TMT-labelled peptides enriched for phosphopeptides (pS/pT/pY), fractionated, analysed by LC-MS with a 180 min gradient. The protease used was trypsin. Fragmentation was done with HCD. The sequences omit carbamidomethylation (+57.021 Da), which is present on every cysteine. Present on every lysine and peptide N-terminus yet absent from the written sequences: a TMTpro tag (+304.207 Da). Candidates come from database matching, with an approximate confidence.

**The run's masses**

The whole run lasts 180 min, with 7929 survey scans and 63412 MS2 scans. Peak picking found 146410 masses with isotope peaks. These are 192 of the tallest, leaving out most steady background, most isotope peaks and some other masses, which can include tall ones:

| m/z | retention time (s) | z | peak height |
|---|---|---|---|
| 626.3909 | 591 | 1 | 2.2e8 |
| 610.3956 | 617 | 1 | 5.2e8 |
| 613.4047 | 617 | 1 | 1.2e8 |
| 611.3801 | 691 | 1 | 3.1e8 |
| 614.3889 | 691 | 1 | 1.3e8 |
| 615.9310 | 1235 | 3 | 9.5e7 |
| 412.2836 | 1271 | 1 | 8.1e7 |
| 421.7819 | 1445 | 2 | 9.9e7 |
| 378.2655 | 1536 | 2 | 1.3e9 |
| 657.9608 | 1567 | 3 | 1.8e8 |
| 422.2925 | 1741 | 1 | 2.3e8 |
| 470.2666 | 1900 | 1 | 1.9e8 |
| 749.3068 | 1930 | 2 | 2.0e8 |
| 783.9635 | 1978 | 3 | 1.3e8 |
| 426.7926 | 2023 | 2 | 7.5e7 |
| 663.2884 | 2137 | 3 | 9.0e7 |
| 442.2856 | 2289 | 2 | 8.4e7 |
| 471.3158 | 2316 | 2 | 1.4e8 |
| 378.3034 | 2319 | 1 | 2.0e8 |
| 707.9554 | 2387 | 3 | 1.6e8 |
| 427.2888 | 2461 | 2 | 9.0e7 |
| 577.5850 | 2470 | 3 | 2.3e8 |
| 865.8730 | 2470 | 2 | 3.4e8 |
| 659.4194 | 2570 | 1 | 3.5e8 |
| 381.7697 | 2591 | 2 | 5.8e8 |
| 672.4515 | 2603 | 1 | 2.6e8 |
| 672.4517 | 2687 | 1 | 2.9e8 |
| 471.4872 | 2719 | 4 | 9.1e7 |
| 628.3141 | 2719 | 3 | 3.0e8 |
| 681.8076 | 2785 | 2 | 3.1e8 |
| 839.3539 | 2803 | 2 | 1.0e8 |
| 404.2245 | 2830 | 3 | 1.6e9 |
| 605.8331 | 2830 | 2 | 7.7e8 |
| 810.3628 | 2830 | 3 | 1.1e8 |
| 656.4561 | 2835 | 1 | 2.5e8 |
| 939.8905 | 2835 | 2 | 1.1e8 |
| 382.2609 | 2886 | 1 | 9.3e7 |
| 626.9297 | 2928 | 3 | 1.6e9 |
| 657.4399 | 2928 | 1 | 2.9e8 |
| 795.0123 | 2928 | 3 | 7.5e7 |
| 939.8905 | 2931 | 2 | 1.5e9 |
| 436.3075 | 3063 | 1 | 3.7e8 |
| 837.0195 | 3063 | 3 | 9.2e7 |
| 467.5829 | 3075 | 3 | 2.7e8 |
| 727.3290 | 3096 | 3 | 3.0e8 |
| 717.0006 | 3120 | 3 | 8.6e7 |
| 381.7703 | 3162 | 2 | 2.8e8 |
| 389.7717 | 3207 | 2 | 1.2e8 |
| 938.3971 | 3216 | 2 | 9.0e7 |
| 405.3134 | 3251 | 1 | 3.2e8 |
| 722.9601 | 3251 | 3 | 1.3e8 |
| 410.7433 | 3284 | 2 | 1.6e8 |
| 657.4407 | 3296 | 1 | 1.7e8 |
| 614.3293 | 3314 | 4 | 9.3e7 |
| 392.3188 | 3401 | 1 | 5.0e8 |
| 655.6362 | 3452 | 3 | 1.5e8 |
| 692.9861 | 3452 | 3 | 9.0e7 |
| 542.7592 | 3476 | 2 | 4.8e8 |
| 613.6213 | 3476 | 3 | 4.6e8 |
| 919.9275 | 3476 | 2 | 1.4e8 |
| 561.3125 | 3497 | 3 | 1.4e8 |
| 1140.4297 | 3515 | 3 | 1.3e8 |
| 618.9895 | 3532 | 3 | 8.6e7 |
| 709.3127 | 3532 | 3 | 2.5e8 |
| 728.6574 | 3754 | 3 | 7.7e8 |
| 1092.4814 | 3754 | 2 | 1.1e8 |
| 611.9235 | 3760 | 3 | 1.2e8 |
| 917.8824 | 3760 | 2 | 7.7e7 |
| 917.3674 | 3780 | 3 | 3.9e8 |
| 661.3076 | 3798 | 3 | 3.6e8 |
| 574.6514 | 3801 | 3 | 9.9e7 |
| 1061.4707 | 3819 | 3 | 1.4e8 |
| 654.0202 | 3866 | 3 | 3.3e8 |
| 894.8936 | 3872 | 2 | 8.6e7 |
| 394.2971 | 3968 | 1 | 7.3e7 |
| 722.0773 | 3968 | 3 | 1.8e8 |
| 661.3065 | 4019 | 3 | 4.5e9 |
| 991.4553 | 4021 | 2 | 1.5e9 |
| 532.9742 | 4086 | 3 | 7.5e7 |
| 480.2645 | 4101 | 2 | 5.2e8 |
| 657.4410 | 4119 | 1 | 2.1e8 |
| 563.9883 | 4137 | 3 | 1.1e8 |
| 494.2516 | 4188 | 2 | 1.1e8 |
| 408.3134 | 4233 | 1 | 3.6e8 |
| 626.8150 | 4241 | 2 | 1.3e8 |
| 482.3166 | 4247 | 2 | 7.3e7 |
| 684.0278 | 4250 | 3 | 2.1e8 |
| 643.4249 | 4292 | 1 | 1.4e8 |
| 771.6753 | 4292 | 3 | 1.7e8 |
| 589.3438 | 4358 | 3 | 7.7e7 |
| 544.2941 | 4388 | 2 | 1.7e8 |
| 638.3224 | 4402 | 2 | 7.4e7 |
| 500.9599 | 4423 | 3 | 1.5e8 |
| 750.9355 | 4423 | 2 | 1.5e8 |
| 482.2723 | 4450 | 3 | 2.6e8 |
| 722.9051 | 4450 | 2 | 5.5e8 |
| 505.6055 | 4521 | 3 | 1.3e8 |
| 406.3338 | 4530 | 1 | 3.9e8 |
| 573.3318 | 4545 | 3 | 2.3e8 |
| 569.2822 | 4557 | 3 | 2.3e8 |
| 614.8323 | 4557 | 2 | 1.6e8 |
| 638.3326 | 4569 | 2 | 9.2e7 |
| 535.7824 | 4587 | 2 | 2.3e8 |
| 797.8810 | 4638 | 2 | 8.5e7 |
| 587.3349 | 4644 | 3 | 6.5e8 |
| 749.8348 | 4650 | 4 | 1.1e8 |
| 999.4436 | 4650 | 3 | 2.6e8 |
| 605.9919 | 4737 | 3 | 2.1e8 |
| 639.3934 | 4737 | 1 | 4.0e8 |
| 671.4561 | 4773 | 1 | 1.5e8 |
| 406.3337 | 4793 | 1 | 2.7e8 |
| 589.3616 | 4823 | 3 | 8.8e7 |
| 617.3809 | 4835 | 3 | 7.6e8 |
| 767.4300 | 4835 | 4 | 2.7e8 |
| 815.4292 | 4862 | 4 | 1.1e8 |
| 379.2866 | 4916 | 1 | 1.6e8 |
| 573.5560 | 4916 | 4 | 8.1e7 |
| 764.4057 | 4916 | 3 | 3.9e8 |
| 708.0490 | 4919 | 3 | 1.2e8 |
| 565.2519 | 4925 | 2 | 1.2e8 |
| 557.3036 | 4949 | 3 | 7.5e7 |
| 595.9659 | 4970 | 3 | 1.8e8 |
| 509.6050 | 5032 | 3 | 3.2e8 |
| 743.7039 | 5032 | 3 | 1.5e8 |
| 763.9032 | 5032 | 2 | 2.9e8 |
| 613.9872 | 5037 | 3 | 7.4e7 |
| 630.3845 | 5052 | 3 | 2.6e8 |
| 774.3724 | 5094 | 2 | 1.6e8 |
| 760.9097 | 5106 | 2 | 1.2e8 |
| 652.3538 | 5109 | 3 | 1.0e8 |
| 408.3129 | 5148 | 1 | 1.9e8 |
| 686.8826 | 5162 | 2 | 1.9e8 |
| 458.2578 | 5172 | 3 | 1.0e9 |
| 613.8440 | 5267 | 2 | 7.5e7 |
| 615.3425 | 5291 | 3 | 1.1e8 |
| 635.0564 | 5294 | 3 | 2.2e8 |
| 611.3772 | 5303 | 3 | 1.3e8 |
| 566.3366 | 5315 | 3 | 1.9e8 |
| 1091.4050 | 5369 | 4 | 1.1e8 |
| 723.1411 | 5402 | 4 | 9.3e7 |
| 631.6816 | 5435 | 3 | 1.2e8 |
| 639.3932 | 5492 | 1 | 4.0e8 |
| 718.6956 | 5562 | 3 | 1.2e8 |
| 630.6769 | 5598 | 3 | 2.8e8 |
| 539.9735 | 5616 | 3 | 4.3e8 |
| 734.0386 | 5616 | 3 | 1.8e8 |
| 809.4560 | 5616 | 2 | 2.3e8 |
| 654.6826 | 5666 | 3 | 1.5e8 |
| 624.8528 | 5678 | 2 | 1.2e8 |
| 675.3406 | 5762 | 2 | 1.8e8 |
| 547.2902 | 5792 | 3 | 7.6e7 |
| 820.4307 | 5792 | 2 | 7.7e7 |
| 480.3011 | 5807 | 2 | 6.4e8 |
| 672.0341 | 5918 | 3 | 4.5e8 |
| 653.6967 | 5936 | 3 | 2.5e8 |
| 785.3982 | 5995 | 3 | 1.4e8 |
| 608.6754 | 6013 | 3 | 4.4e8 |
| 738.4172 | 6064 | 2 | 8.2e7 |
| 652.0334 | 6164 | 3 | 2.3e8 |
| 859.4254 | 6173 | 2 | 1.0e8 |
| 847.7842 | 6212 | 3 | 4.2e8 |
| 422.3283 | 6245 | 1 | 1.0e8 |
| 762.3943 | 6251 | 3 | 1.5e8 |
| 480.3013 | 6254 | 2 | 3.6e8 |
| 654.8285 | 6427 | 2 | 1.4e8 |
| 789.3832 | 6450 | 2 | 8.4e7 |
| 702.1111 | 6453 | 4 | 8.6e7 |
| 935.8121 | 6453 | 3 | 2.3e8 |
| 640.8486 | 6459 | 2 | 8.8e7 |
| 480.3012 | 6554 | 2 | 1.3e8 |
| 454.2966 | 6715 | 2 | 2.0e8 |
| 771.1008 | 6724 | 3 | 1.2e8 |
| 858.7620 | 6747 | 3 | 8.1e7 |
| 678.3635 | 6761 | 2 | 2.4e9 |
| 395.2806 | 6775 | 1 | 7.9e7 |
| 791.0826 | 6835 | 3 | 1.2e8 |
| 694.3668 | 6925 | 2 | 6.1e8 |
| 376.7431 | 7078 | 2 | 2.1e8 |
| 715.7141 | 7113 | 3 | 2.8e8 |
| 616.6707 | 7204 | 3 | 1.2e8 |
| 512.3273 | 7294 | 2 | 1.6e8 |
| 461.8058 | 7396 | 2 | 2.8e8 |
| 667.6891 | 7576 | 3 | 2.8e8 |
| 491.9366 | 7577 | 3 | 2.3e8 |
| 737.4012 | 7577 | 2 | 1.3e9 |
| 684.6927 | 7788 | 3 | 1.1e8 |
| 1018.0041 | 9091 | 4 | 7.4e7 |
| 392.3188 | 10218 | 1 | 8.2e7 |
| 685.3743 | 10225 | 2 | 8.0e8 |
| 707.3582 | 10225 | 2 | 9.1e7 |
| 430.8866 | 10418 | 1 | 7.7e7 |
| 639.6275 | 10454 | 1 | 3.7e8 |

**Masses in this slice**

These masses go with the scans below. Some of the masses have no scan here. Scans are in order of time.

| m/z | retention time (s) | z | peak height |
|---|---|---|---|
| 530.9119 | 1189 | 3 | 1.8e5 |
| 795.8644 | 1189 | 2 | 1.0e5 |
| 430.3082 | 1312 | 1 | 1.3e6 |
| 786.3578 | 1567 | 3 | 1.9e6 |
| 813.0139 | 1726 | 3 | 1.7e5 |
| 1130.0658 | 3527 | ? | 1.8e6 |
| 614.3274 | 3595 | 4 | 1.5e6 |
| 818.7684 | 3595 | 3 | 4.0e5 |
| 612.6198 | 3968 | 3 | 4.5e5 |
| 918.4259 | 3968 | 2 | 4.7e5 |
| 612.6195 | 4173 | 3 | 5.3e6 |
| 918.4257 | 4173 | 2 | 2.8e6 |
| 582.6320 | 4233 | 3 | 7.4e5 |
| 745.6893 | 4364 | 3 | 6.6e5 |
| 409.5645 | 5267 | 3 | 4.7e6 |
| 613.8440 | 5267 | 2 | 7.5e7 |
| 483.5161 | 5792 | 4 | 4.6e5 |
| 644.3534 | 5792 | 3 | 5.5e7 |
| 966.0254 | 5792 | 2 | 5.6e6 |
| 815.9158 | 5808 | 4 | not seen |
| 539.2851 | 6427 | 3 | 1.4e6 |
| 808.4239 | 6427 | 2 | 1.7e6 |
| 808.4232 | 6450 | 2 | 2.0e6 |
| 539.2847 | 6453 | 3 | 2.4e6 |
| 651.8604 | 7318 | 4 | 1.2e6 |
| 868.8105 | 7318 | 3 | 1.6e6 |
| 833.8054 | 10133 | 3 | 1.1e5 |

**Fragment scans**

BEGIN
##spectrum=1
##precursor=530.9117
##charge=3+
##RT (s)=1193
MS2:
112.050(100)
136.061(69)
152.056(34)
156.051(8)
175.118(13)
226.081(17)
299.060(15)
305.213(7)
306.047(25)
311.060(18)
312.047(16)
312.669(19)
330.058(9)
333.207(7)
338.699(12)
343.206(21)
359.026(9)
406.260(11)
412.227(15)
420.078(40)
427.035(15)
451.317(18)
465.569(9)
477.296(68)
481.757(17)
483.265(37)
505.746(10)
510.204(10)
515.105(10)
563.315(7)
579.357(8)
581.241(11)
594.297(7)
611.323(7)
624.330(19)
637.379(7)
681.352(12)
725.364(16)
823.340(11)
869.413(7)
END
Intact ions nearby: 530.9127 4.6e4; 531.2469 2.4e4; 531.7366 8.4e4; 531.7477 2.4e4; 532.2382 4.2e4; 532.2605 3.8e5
Peptide candidates:
#1 TAM[Oxidation]GSNQAS[Phospho]PAR [firm, 98%]
Annotation: 175.118 = y1, 305.213 = cleaved tag, 343.206 = y3, 406.260 = b1, 412.227 = y4-H3PO4, 477.296 = b2, 483.265 = y5-H3PO4, 510.204 = y4, 581.241 = y5, 611.323 = y6-H3PO4, 624.330 = b3, 681.352 = b4, 725.364 = y7-H3PO4, 823.340 = y7, 869.413 = y9-H3PO4

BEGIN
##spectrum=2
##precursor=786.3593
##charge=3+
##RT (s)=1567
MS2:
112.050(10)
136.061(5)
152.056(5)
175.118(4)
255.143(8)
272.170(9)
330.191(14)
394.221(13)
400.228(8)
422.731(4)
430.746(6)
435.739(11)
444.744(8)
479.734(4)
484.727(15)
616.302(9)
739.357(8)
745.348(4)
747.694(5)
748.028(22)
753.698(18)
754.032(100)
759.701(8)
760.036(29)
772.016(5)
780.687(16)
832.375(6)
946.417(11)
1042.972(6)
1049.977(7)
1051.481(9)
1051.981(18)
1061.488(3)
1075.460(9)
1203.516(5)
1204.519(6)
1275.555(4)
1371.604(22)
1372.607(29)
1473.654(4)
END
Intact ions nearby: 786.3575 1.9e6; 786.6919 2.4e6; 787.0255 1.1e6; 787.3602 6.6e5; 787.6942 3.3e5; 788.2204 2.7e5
Peptide candidates:
#1 RES[Phospho]QTPAQENSESEQPR [good, 95%]
Annotation: 175.118 = y1, 255.143 = y2-NH3, 272.170 = y2, 330.191 = b3-H3PO4^2+, 394.221 = b4-H3PO4^2+, 400.228 = y3, 444.744 = b5-H3PO4^2+, 484.727 = b5-H2O^2+, 616.302 = y5, 745.348 = y6, 753.698 = parent-H3PO4^3+, 780.687 = parent-NH3^3+, 832.375 = y7, 946.417 = y8, 1075.460 = y9, 1203.516 = y10, 1204.519 = y10 isotope, 1371.604 = y12, 1372.607 = y12 isotope

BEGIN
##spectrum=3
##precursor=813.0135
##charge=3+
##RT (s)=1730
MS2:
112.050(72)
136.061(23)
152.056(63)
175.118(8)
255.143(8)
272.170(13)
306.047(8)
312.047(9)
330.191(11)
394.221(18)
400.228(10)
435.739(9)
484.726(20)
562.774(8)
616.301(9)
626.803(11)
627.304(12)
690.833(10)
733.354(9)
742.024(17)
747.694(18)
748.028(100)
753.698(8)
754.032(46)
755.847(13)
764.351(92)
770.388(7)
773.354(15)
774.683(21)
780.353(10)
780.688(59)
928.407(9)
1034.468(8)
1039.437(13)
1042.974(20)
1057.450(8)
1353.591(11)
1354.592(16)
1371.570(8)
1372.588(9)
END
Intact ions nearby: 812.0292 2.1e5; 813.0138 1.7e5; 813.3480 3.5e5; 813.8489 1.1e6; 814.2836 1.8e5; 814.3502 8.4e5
Peptide candidates:
#1 RES[Phospho]QT[Phospho]PAQENSESEQPR [tentative, 40%]
#2 RES[Phospho]QTPAQENS[Phospho]ESEQPR [speculative, 35%]
#3 RES[Phospho]QTPAQENSES[Phospho]EQPR [speculative, 5%]
#4 something else [speculative, 20%]
Annotation under the best match: 175.118 = y1, 255.143 = y2-NH3, 272.170 = y2, 330.191 = b3-H3PO4^2+, 394.221 = b4-H3PO4^2+, 400.228 = y3, 484.726 = b5-H3PO4^2+, 616.301 = y5, 780.353 = parent-H3PO4^3+, 928.407 = y8-H2O, 1034.468 = b15-H3PO4^2+, 1057.450 = y9-H2O, 1353.591 = y12-H2O, 1354.592 = y12-NH3

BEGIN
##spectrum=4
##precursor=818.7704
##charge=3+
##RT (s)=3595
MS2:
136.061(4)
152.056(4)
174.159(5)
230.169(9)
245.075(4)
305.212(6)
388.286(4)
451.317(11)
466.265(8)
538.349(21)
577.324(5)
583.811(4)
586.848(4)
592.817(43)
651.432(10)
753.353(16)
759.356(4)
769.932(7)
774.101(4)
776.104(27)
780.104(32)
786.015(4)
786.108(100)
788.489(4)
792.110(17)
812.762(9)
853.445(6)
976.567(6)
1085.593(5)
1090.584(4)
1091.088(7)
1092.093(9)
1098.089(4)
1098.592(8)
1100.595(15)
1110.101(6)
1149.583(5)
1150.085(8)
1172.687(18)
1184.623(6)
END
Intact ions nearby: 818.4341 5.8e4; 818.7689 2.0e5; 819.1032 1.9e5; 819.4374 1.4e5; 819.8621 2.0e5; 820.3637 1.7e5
Peptide candidates:
#1 SANPTRPSS[Phospho]PVTSHISK [firm, 98%]
Annotation: 305.212 = cleaved tag, 451.317 = y1, 466.265 = b6^2+, 538.349 = y2, 577.324 = b3, 586.848 = y8^2+, 592.817 = b9-H3PO4^2+, 651.432 = y3, 786.108 = parent-H3PO4^3+, 788.489 = y4, 812.762 = parent-H2O^3+, 853.445 = b14-H3PO4^2+, 976.567 = y6, 1172.687 = y8, 1184.623 = b9-H3PO4

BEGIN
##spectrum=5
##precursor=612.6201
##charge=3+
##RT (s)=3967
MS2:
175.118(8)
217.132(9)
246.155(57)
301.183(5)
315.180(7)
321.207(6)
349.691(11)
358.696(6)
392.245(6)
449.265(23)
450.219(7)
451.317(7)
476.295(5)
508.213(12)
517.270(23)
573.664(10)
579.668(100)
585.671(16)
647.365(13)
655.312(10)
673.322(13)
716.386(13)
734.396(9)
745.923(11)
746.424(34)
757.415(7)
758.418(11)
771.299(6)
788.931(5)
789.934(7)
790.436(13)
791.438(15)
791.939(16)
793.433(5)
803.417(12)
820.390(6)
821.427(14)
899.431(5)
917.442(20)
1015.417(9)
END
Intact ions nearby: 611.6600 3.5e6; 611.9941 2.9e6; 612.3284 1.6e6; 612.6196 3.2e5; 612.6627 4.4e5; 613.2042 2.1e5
Peptide candidates:
#1 SGPTSSPFSS[Phospho]PASSR [good, 85%]
#2 SGPTSSPFS[Phospho]SPASSR [speculative, 10%]
Annotation under the best match: 175.118 = y1, 392.245 = b1, 449.265 = b2, 508.213 = y9^2+, 517.270 = y5, 647.365 = b4, 673.322 = y7-H3PO4, 716.386 = b5-H2O, 734.396 = b5, 771.299 = y7, 793.433 = a6, 803.417 = b6-H2O, 820.390 = y8-H3PO4, 821.427 = b6, 917.442 = y9-H3PO4, 1015.417 = y9

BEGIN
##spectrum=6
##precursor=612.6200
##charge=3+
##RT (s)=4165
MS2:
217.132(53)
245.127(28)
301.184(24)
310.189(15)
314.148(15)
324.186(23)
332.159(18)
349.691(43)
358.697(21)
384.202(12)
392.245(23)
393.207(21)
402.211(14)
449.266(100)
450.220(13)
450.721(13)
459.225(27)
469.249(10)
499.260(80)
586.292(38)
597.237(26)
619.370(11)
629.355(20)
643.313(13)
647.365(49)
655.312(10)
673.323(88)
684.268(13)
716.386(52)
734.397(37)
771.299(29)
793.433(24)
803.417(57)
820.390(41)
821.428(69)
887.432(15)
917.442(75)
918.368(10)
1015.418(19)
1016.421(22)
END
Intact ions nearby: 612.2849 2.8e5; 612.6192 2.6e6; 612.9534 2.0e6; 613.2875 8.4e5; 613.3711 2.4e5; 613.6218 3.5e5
The same precursor as scan 5, but 3 min later. A modification may sit on another residue here, which would move the fragments between the two sites. The peaks in common include that scan's b1, b2, b4, b5, b6, y7 and y9.
Peptide candidates:
#1 SGPTSSPFSSPAS[Phospho]SR [tentative, 55%]
#2 SGPTSSPFSSPASS[Phospho]R [tentative, 40%]
Annotation under the best match: 217.132 = internal PF-CO, 245.127 = internal PF, 314.148 = internal SPF-H2O, 332.159 = internal SPF, 392.245 = b1, 402.211 = y4-H3PO4, 449.266 = b2, 459.225 = y9-H3PO4^2+, 499.260 = y5-H3PO4, 586.292 = y6-H3PO4, 597.237 = y5, 619.370 = a4, 629.355 = b4-H2O, 647.365 = b4, 673.323 = y7-H3PO4, 684.268 = y6, 716.386 = b5-H2O, 734.397 = b5, 771.299 = y7, 793.433 = a6, 803.417 = b6-H2O, 820.390 = y8-H3PO4, 821.428 = b6, 917.442 = y9-H3PO4, 918.368 = y8, 1015.418 = y9, 1016.421 = y9 isotope

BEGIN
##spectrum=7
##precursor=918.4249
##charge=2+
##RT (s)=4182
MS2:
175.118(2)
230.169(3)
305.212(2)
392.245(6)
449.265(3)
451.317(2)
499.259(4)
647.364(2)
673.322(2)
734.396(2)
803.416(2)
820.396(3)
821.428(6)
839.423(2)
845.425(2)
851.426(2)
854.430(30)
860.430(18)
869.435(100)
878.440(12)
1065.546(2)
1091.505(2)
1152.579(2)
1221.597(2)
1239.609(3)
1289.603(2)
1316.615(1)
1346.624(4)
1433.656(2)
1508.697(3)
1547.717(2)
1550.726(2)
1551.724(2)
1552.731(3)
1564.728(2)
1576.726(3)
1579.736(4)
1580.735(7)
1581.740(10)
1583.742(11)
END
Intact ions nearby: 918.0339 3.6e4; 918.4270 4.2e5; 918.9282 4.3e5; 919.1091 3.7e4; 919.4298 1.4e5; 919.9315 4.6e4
Peptide candidates:
#1 SGPTSSPFSSPAS[Phospho]SR [tentative, 50%]
#2 SGPTSSPFSSPASS[Phospho]R [tentative, 40%]
#3 SGPTSSPFSS[Phospho]PASSR [speculative, 5%]
Annotation under the best match: 175.118 = y1, 305.212 = cleaved tag, 392.245 = b1, 449.265 = b2, 499.259 = y5-H3PO4, 647.364 = b4, 673.322 = y7-H3PO4, 734.396 = b5, 803.416 = b6-H2O, 820.396 = y8-H3PO4, 821.428 = b6, 869.435 = parent-H3PO4^2+, 1065.546 = b8, 1091.505 = y11-H3PO4, 1152.579 = b9, 1221.597 = b10-H2O, 1239.609 = b10, 1289.603 = y13-H3PO4, 1346.624 = y14-H3PO4

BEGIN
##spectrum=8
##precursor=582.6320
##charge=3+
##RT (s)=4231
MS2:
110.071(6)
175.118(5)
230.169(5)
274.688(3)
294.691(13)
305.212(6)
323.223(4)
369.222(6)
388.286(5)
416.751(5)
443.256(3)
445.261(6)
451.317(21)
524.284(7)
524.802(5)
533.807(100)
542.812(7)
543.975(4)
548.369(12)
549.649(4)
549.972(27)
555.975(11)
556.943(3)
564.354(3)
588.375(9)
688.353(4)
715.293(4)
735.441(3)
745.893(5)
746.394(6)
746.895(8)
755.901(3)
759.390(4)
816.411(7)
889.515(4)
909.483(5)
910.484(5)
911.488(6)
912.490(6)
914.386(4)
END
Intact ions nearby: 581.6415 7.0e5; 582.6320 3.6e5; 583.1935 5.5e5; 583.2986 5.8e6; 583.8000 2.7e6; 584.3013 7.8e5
Peptide candidates:
#1 GS[Phospho]GEAAGPFHK [good, 90%]
Annotation: 110.071 = imm H, 294.691 = y2^2+, 305.212 = cleaved tag, 416.751 = y4^2+, 445.261 = y5^2+, 451.317 = y1, 549.972 = parent-H3PO4^3+, 588.375 = y2, 688.353 = b5-H3PO4, 715.293 = b4, 735.441 = y3, 759.390 = b6-H3PO4, 816.411 = b7-H3PO4, 889.515 = y5, 914.386 = b7

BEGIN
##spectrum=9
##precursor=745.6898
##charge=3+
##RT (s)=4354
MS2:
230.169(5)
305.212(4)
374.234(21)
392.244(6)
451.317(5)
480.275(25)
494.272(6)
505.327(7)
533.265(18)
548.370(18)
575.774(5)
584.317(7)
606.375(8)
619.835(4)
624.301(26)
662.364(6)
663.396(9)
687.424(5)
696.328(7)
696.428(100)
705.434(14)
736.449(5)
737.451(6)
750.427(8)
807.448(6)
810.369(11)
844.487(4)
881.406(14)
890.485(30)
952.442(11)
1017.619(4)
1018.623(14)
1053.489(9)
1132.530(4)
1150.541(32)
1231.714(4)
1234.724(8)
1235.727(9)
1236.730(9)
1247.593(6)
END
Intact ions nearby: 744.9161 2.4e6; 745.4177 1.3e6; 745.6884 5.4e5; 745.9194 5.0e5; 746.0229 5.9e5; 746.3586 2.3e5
Peptide candidates:
#1 SLTGSGT[Phospho]PPTAANYPSSSR [firm, 99%]
Annotation: 305.212 = cleaved tag, 392.244 = b1, 505.327 = b2, 533.265 = y5, 575.774 = y11^2+, 606.375 = b3, 624.301 = y12^2+, 663.396 = b4, 696.328 = y6, 750.427 = b5, 807.448 = b6, 810.369 = y7, 881.406 = y8, 890.485 = b7-H3PO4, 952.442 = y9, 1053.489 = y10, 1132.530 = y11-H2O, 1150.541 = y11, 1247.593 = y12

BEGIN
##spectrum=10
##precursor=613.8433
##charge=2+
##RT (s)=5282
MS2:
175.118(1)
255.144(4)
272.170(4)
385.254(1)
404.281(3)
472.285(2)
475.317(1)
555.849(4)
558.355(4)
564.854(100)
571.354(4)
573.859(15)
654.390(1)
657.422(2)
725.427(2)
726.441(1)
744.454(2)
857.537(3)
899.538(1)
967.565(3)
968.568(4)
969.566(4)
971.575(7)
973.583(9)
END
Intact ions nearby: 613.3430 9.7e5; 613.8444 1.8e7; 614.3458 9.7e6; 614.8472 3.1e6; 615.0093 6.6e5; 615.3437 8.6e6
Peptide candidates:
#1 VAT[Phospho]VSLPR [firm, 99%]
Annotation: 175.118 = y1, 255.144 = y2-NH3, 272.170 = y2, 385.254 = y3, 404.281 = b1, 472.285 = y4, 475.317 = b2, 558.355 = b3-H3PO4, 564.854 = parent-H3PO4^2+, 571.354 = y5, 654.390 = y6-H3PO4, 657.422 = b4-H3PO4, 725.427 = y7-H3PO4, 744.454 = b5-H3PO4, 857.537 = b6-H3PO4

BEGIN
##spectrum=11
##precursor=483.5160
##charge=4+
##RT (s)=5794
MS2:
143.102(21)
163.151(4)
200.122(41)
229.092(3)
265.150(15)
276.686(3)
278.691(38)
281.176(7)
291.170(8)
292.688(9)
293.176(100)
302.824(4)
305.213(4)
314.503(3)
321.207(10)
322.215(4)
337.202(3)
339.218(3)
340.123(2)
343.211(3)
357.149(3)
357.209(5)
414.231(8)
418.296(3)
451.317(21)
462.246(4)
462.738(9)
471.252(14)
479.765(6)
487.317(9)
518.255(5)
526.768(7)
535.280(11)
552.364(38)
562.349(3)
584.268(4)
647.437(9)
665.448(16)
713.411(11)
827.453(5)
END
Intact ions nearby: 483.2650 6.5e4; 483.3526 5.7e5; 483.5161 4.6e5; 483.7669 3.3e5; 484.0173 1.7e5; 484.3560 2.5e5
Peptide candidates:
#1 LS[Phospho]PENNQVLTK [firm, 98%]
Annotation: 276.686 = y2^2+, 305.213 = cleaved tag, 357.149 = internal NNQ, 418.296 = b1, 451.317 = y1, 487.317 = b2-H3PO4, 552.364 = y2, 647.437 = y3-H2O, 665.448 = y3, 713.411 = b4-H3PO4, 827.453 = b5-H3PO4

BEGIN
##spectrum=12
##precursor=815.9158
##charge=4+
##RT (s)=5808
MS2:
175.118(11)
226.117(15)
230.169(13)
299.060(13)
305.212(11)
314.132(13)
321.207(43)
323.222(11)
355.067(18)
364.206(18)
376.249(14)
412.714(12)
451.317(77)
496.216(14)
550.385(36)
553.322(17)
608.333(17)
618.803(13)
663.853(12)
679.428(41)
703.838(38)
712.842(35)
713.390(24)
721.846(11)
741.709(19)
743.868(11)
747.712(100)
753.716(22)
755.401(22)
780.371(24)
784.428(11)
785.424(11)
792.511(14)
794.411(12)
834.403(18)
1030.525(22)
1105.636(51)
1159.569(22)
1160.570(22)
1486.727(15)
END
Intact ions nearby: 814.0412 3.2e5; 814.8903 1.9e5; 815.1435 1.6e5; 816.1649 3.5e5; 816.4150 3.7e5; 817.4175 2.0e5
Peptide candidates:
#1 VRPSTGNSAST[Phospho]PQSQCLPSEIEVK [speculative, 35%]
#2 VRPSTGNS[Phospho]ASTPQSQCLPSEIEVK [speculative, 20%]
#3 VRPSTGNSAS[Phospho]TPQSQCLPSEIEVK [speculative, 15%]
#4 VRPS[Phospho]TGNSASTPQSQCLPSEIEVK [speculative, 15%]
#5 something else [speculative, 15%]
Annotation under the best match: 305.212 = cleaved tag, 314.132 = internal PSE, 451.317 = y1, 550.385 = y2, 553.322 = y7^2+, 679.428 = y3, 712.842 = b11-H2O^2+, 721.846 = b11^2+, 792.511 = y4, 834.403 = b13^2+, 1030.525 = y16-H3PO4^2+, 1105.636 = y7, 1159.569 = y19-H3PO4^2+

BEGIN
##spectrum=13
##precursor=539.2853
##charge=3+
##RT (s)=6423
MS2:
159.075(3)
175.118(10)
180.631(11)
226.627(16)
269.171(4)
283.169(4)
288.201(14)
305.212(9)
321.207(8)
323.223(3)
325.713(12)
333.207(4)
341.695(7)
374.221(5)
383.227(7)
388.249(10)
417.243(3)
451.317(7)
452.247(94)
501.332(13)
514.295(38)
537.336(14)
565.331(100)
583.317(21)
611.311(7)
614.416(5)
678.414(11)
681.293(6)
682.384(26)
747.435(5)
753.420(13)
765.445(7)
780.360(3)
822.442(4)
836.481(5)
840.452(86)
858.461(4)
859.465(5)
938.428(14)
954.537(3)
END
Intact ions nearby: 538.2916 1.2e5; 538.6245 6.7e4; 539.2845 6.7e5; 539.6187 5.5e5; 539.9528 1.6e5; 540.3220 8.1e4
Peptide candidates:
#1 M[Oxidation]LISAVS[Phospho]PEIR [firm, 99%]
Annotation: 159.075 = internal SA, 175.118 = y1, 288.201 = y2, 305.212 = cleaved tag, 341.695 = y6-H3PO4^2+, 417.243 = y3, 452.247 = b1, 501.332 = b2-CH4SO, 514.295 = y4, 537.336 = a2, 565.331 = b2, 583.317 = y5-H3PO4, 614.416 = b3-CH4SO, 678.414 = b3, 681.293 = y5, 682.384 = y6-H3PO4, 747.435 = b4-H2O, 753.420 = y7-H3PO4, 765.445 = b4, 780.360 = y6, 836.481 = b5, 840.452 = y8-H3PO4, 938.428 = y8

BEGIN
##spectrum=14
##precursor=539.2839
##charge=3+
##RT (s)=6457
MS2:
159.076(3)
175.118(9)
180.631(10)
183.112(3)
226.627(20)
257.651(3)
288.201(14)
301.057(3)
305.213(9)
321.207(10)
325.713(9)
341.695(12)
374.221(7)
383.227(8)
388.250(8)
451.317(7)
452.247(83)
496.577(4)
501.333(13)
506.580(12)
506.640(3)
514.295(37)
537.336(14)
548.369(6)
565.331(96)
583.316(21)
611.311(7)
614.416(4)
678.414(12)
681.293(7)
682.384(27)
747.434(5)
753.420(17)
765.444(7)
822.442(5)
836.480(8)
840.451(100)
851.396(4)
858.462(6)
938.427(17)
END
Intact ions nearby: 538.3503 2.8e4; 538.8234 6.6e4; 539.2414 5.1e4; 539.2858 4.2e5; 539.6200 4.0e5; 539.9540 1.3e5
The same precursor as scan 13. The peaks in common include that scan's b3, b4, b5, y1, y2, y4, y5 and y8.
Peptide candidates:
#1 M[Oxidation]LISAVS[Phospho]PEIR [firm, 99%]
Annotation: 159.076 = internal SA, 175.118 = y1, 257.651 = y4^2+, 288.201 = y2, 305.213 = cleaved tag, 341.695 = y6-H3PO4^2+, 452.247 = b1, 501.333 = b2-CH4SO, 514.295 = y4, 537.336 = a2, 565.331 = b2, 583.316 = y5-H3PO4, 614.416 = b3-CH4SO, 678.414 = b3, 681.293 = y5, 682.384 = y6-H3PO4, 747.434 = b4-H2O, 753.420 = y7-H3PO4, 765.444 = b4, 836.480 = b5, 840.451 = y8-H3PO4, 851.396 = y7, 938.427 = y8

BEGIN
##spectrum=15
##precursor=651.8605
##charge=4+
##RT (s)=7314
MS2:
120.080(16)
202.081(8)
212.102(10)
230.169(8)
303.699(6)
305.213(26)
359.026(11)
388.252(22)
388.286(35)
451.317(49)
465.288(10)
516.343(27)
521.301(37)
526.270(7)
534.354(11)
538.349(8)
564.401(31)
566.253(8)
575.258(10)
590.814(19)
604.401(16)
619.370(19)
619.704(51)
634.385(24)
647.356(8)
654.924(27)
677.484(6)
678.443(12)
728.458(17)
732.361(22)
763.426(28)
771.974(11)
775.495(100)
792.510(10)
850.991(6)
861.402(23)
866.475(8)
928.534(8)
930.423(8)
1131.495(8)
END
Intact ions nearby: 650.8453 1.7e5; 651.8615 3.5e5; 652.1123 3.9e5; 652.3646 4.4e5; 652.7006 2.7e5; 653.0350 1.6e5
Peptide candidates:
#1 S[Phospho]FLESNSFTKPNLK [firm, 98%]
Annotation: 120.080 = imm F, 202.081 = internal SN, 212.102 = internal PN, 305.213 = cleaved tag, 388.252 = y4^2+, 451.317 = y1, 516.343 = internal TK-H2O, 521.301 = b2-H3PO4, 534.354 = internal TK, 564.401 = y2, 604.401 = y5^2+, 634.385 = b3-H3PO4, 647.356 = parent-H2O^4+, 654.924 = y6^2+, 678.443 = y3, 728.458 = y7^2+, 732.361 = b3, 763.426 = b4-H3PO4, 771.974 = y8^2+, 775.495 = y4, 861.402 = b4, 866.475 = b10-H3PO4^2+, 930.423 = b5-H2O, 1131.495 = b7-H2O

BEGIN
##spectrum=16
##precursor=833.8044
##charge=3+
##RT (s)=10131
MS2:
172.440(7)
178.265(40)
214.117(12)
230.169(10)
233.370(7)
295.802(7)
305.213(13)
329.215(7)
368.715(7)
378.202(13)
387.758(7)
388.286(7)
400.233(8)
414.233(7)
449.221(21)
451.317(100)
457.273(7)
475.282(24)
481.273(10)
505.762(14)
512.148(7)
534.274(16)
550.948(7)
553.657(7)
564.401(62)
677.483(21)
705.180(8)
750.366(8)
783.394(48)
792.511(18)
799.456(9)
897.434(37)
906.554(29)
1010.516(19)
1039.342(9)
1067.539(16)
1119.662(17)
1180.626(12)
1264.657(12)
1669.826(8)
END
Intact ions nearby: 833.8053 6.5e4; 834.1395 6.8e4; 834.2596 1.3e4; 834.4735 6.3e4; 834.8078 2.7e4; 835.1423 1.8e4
Peptide candidates:
#1 TS[Phospho]PINLGLTVNVNDLLK [good, 95%]
Annotation: 214.117 = internal VN, 305.213 = cleaved tag, 387.758 = y4-H2O^2+, 414.233 = internal TVNV, 451.317 = y1, 475.282 = b2-H3PO4, 564.401 = y2, 677.483 = y3, 783.394 = b4, 792.511 = y4, 799.456 = b5-H3PO4, 897.434 = b5, 906.554 = y5, 1010.516 = b6, 1067.539 = b7, 1119.662 = y7, 1180.626 = b8

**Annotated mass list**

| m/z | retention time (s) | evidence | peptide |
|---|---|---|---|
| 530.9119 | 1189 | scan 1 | TAM[Oxidation]GSNQAS[Phospho]PAR |
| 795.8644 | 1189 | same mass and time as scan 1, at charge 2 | TAM[Oxidation]GSNQAS[Phospho]PAR |
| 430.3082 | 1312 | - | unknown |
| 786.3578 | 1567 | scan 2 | RES[Phospho]QTPAQENSESEQPR |
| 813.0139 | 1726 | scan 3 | RES[Phospho]QT[Phospho]PAQENSESEQPR (site uncertain) |
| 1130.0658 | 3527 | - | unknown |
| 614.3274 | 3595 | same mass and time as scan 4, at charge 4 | SANPTRPSS[Phospho]PVTSHISK |
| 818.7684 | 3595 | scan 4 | SANPTRPSS[Phospho]PVTSHISK |
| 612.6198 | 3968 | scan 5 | SGPTSSPFSS[Phospho]PASSR (site uncertain) |
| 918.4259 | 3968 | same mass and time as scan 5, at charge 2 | SGPTSSPFSS[Phospho]PASSR (site uncertain) |
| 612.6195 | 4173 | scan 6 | SGPTSSPFSSPAS[Phospho]SR (site uncertain) |
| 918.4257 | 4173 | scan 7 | SGPTSSPFSSPAS[Phospho]SR (site uncertain) |
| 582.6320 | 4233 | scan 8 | GS[Phospho]GEAAGPFHK |
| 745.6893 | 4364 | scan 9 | SLTGSGT[Phospho]PPTAANYPSSSR |
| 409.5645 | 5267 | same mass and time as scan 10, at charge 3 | VAT[Phospho]VSLPR |
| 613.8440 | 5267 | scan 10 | VAT[Phospho]VSLPR |
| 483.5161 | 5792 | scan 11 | LS[Phospho]PENNQVLTK |
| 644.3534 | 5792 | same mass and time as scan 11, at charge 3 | LS[Phospho]PENNQVLTK |
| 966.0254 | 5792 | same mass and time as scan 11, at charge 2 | LS[Phospho]PENNQVLTK |
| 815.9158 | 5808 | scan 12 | VRPSTGNSAST[Phospho]PQSQCLPSEIEVK (only a guess) |
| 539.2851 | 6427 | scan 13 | M[Oxidation]LISAVS[Phospho]PEIR |
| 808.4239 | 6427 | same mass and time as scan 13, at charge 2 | M[Oxidation]LISAVS[Phospho]PEIR |
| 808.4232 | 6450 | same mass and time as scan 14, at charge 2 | M[Oxidation]LISAVS[Phospho]PEIR |
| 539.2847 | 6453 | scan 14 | M[Oxidation]LISAVS[Phospho]PEIR |
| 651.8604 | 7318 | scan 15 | S[Phospho]FLESNSFTKPNLK |
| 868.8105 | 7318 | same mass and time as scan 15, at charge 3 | S[Phospho]FLESNSFTKPNLK |
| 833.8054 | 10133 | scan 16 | TS[Phospho]PINLGLTVNVNDLLK |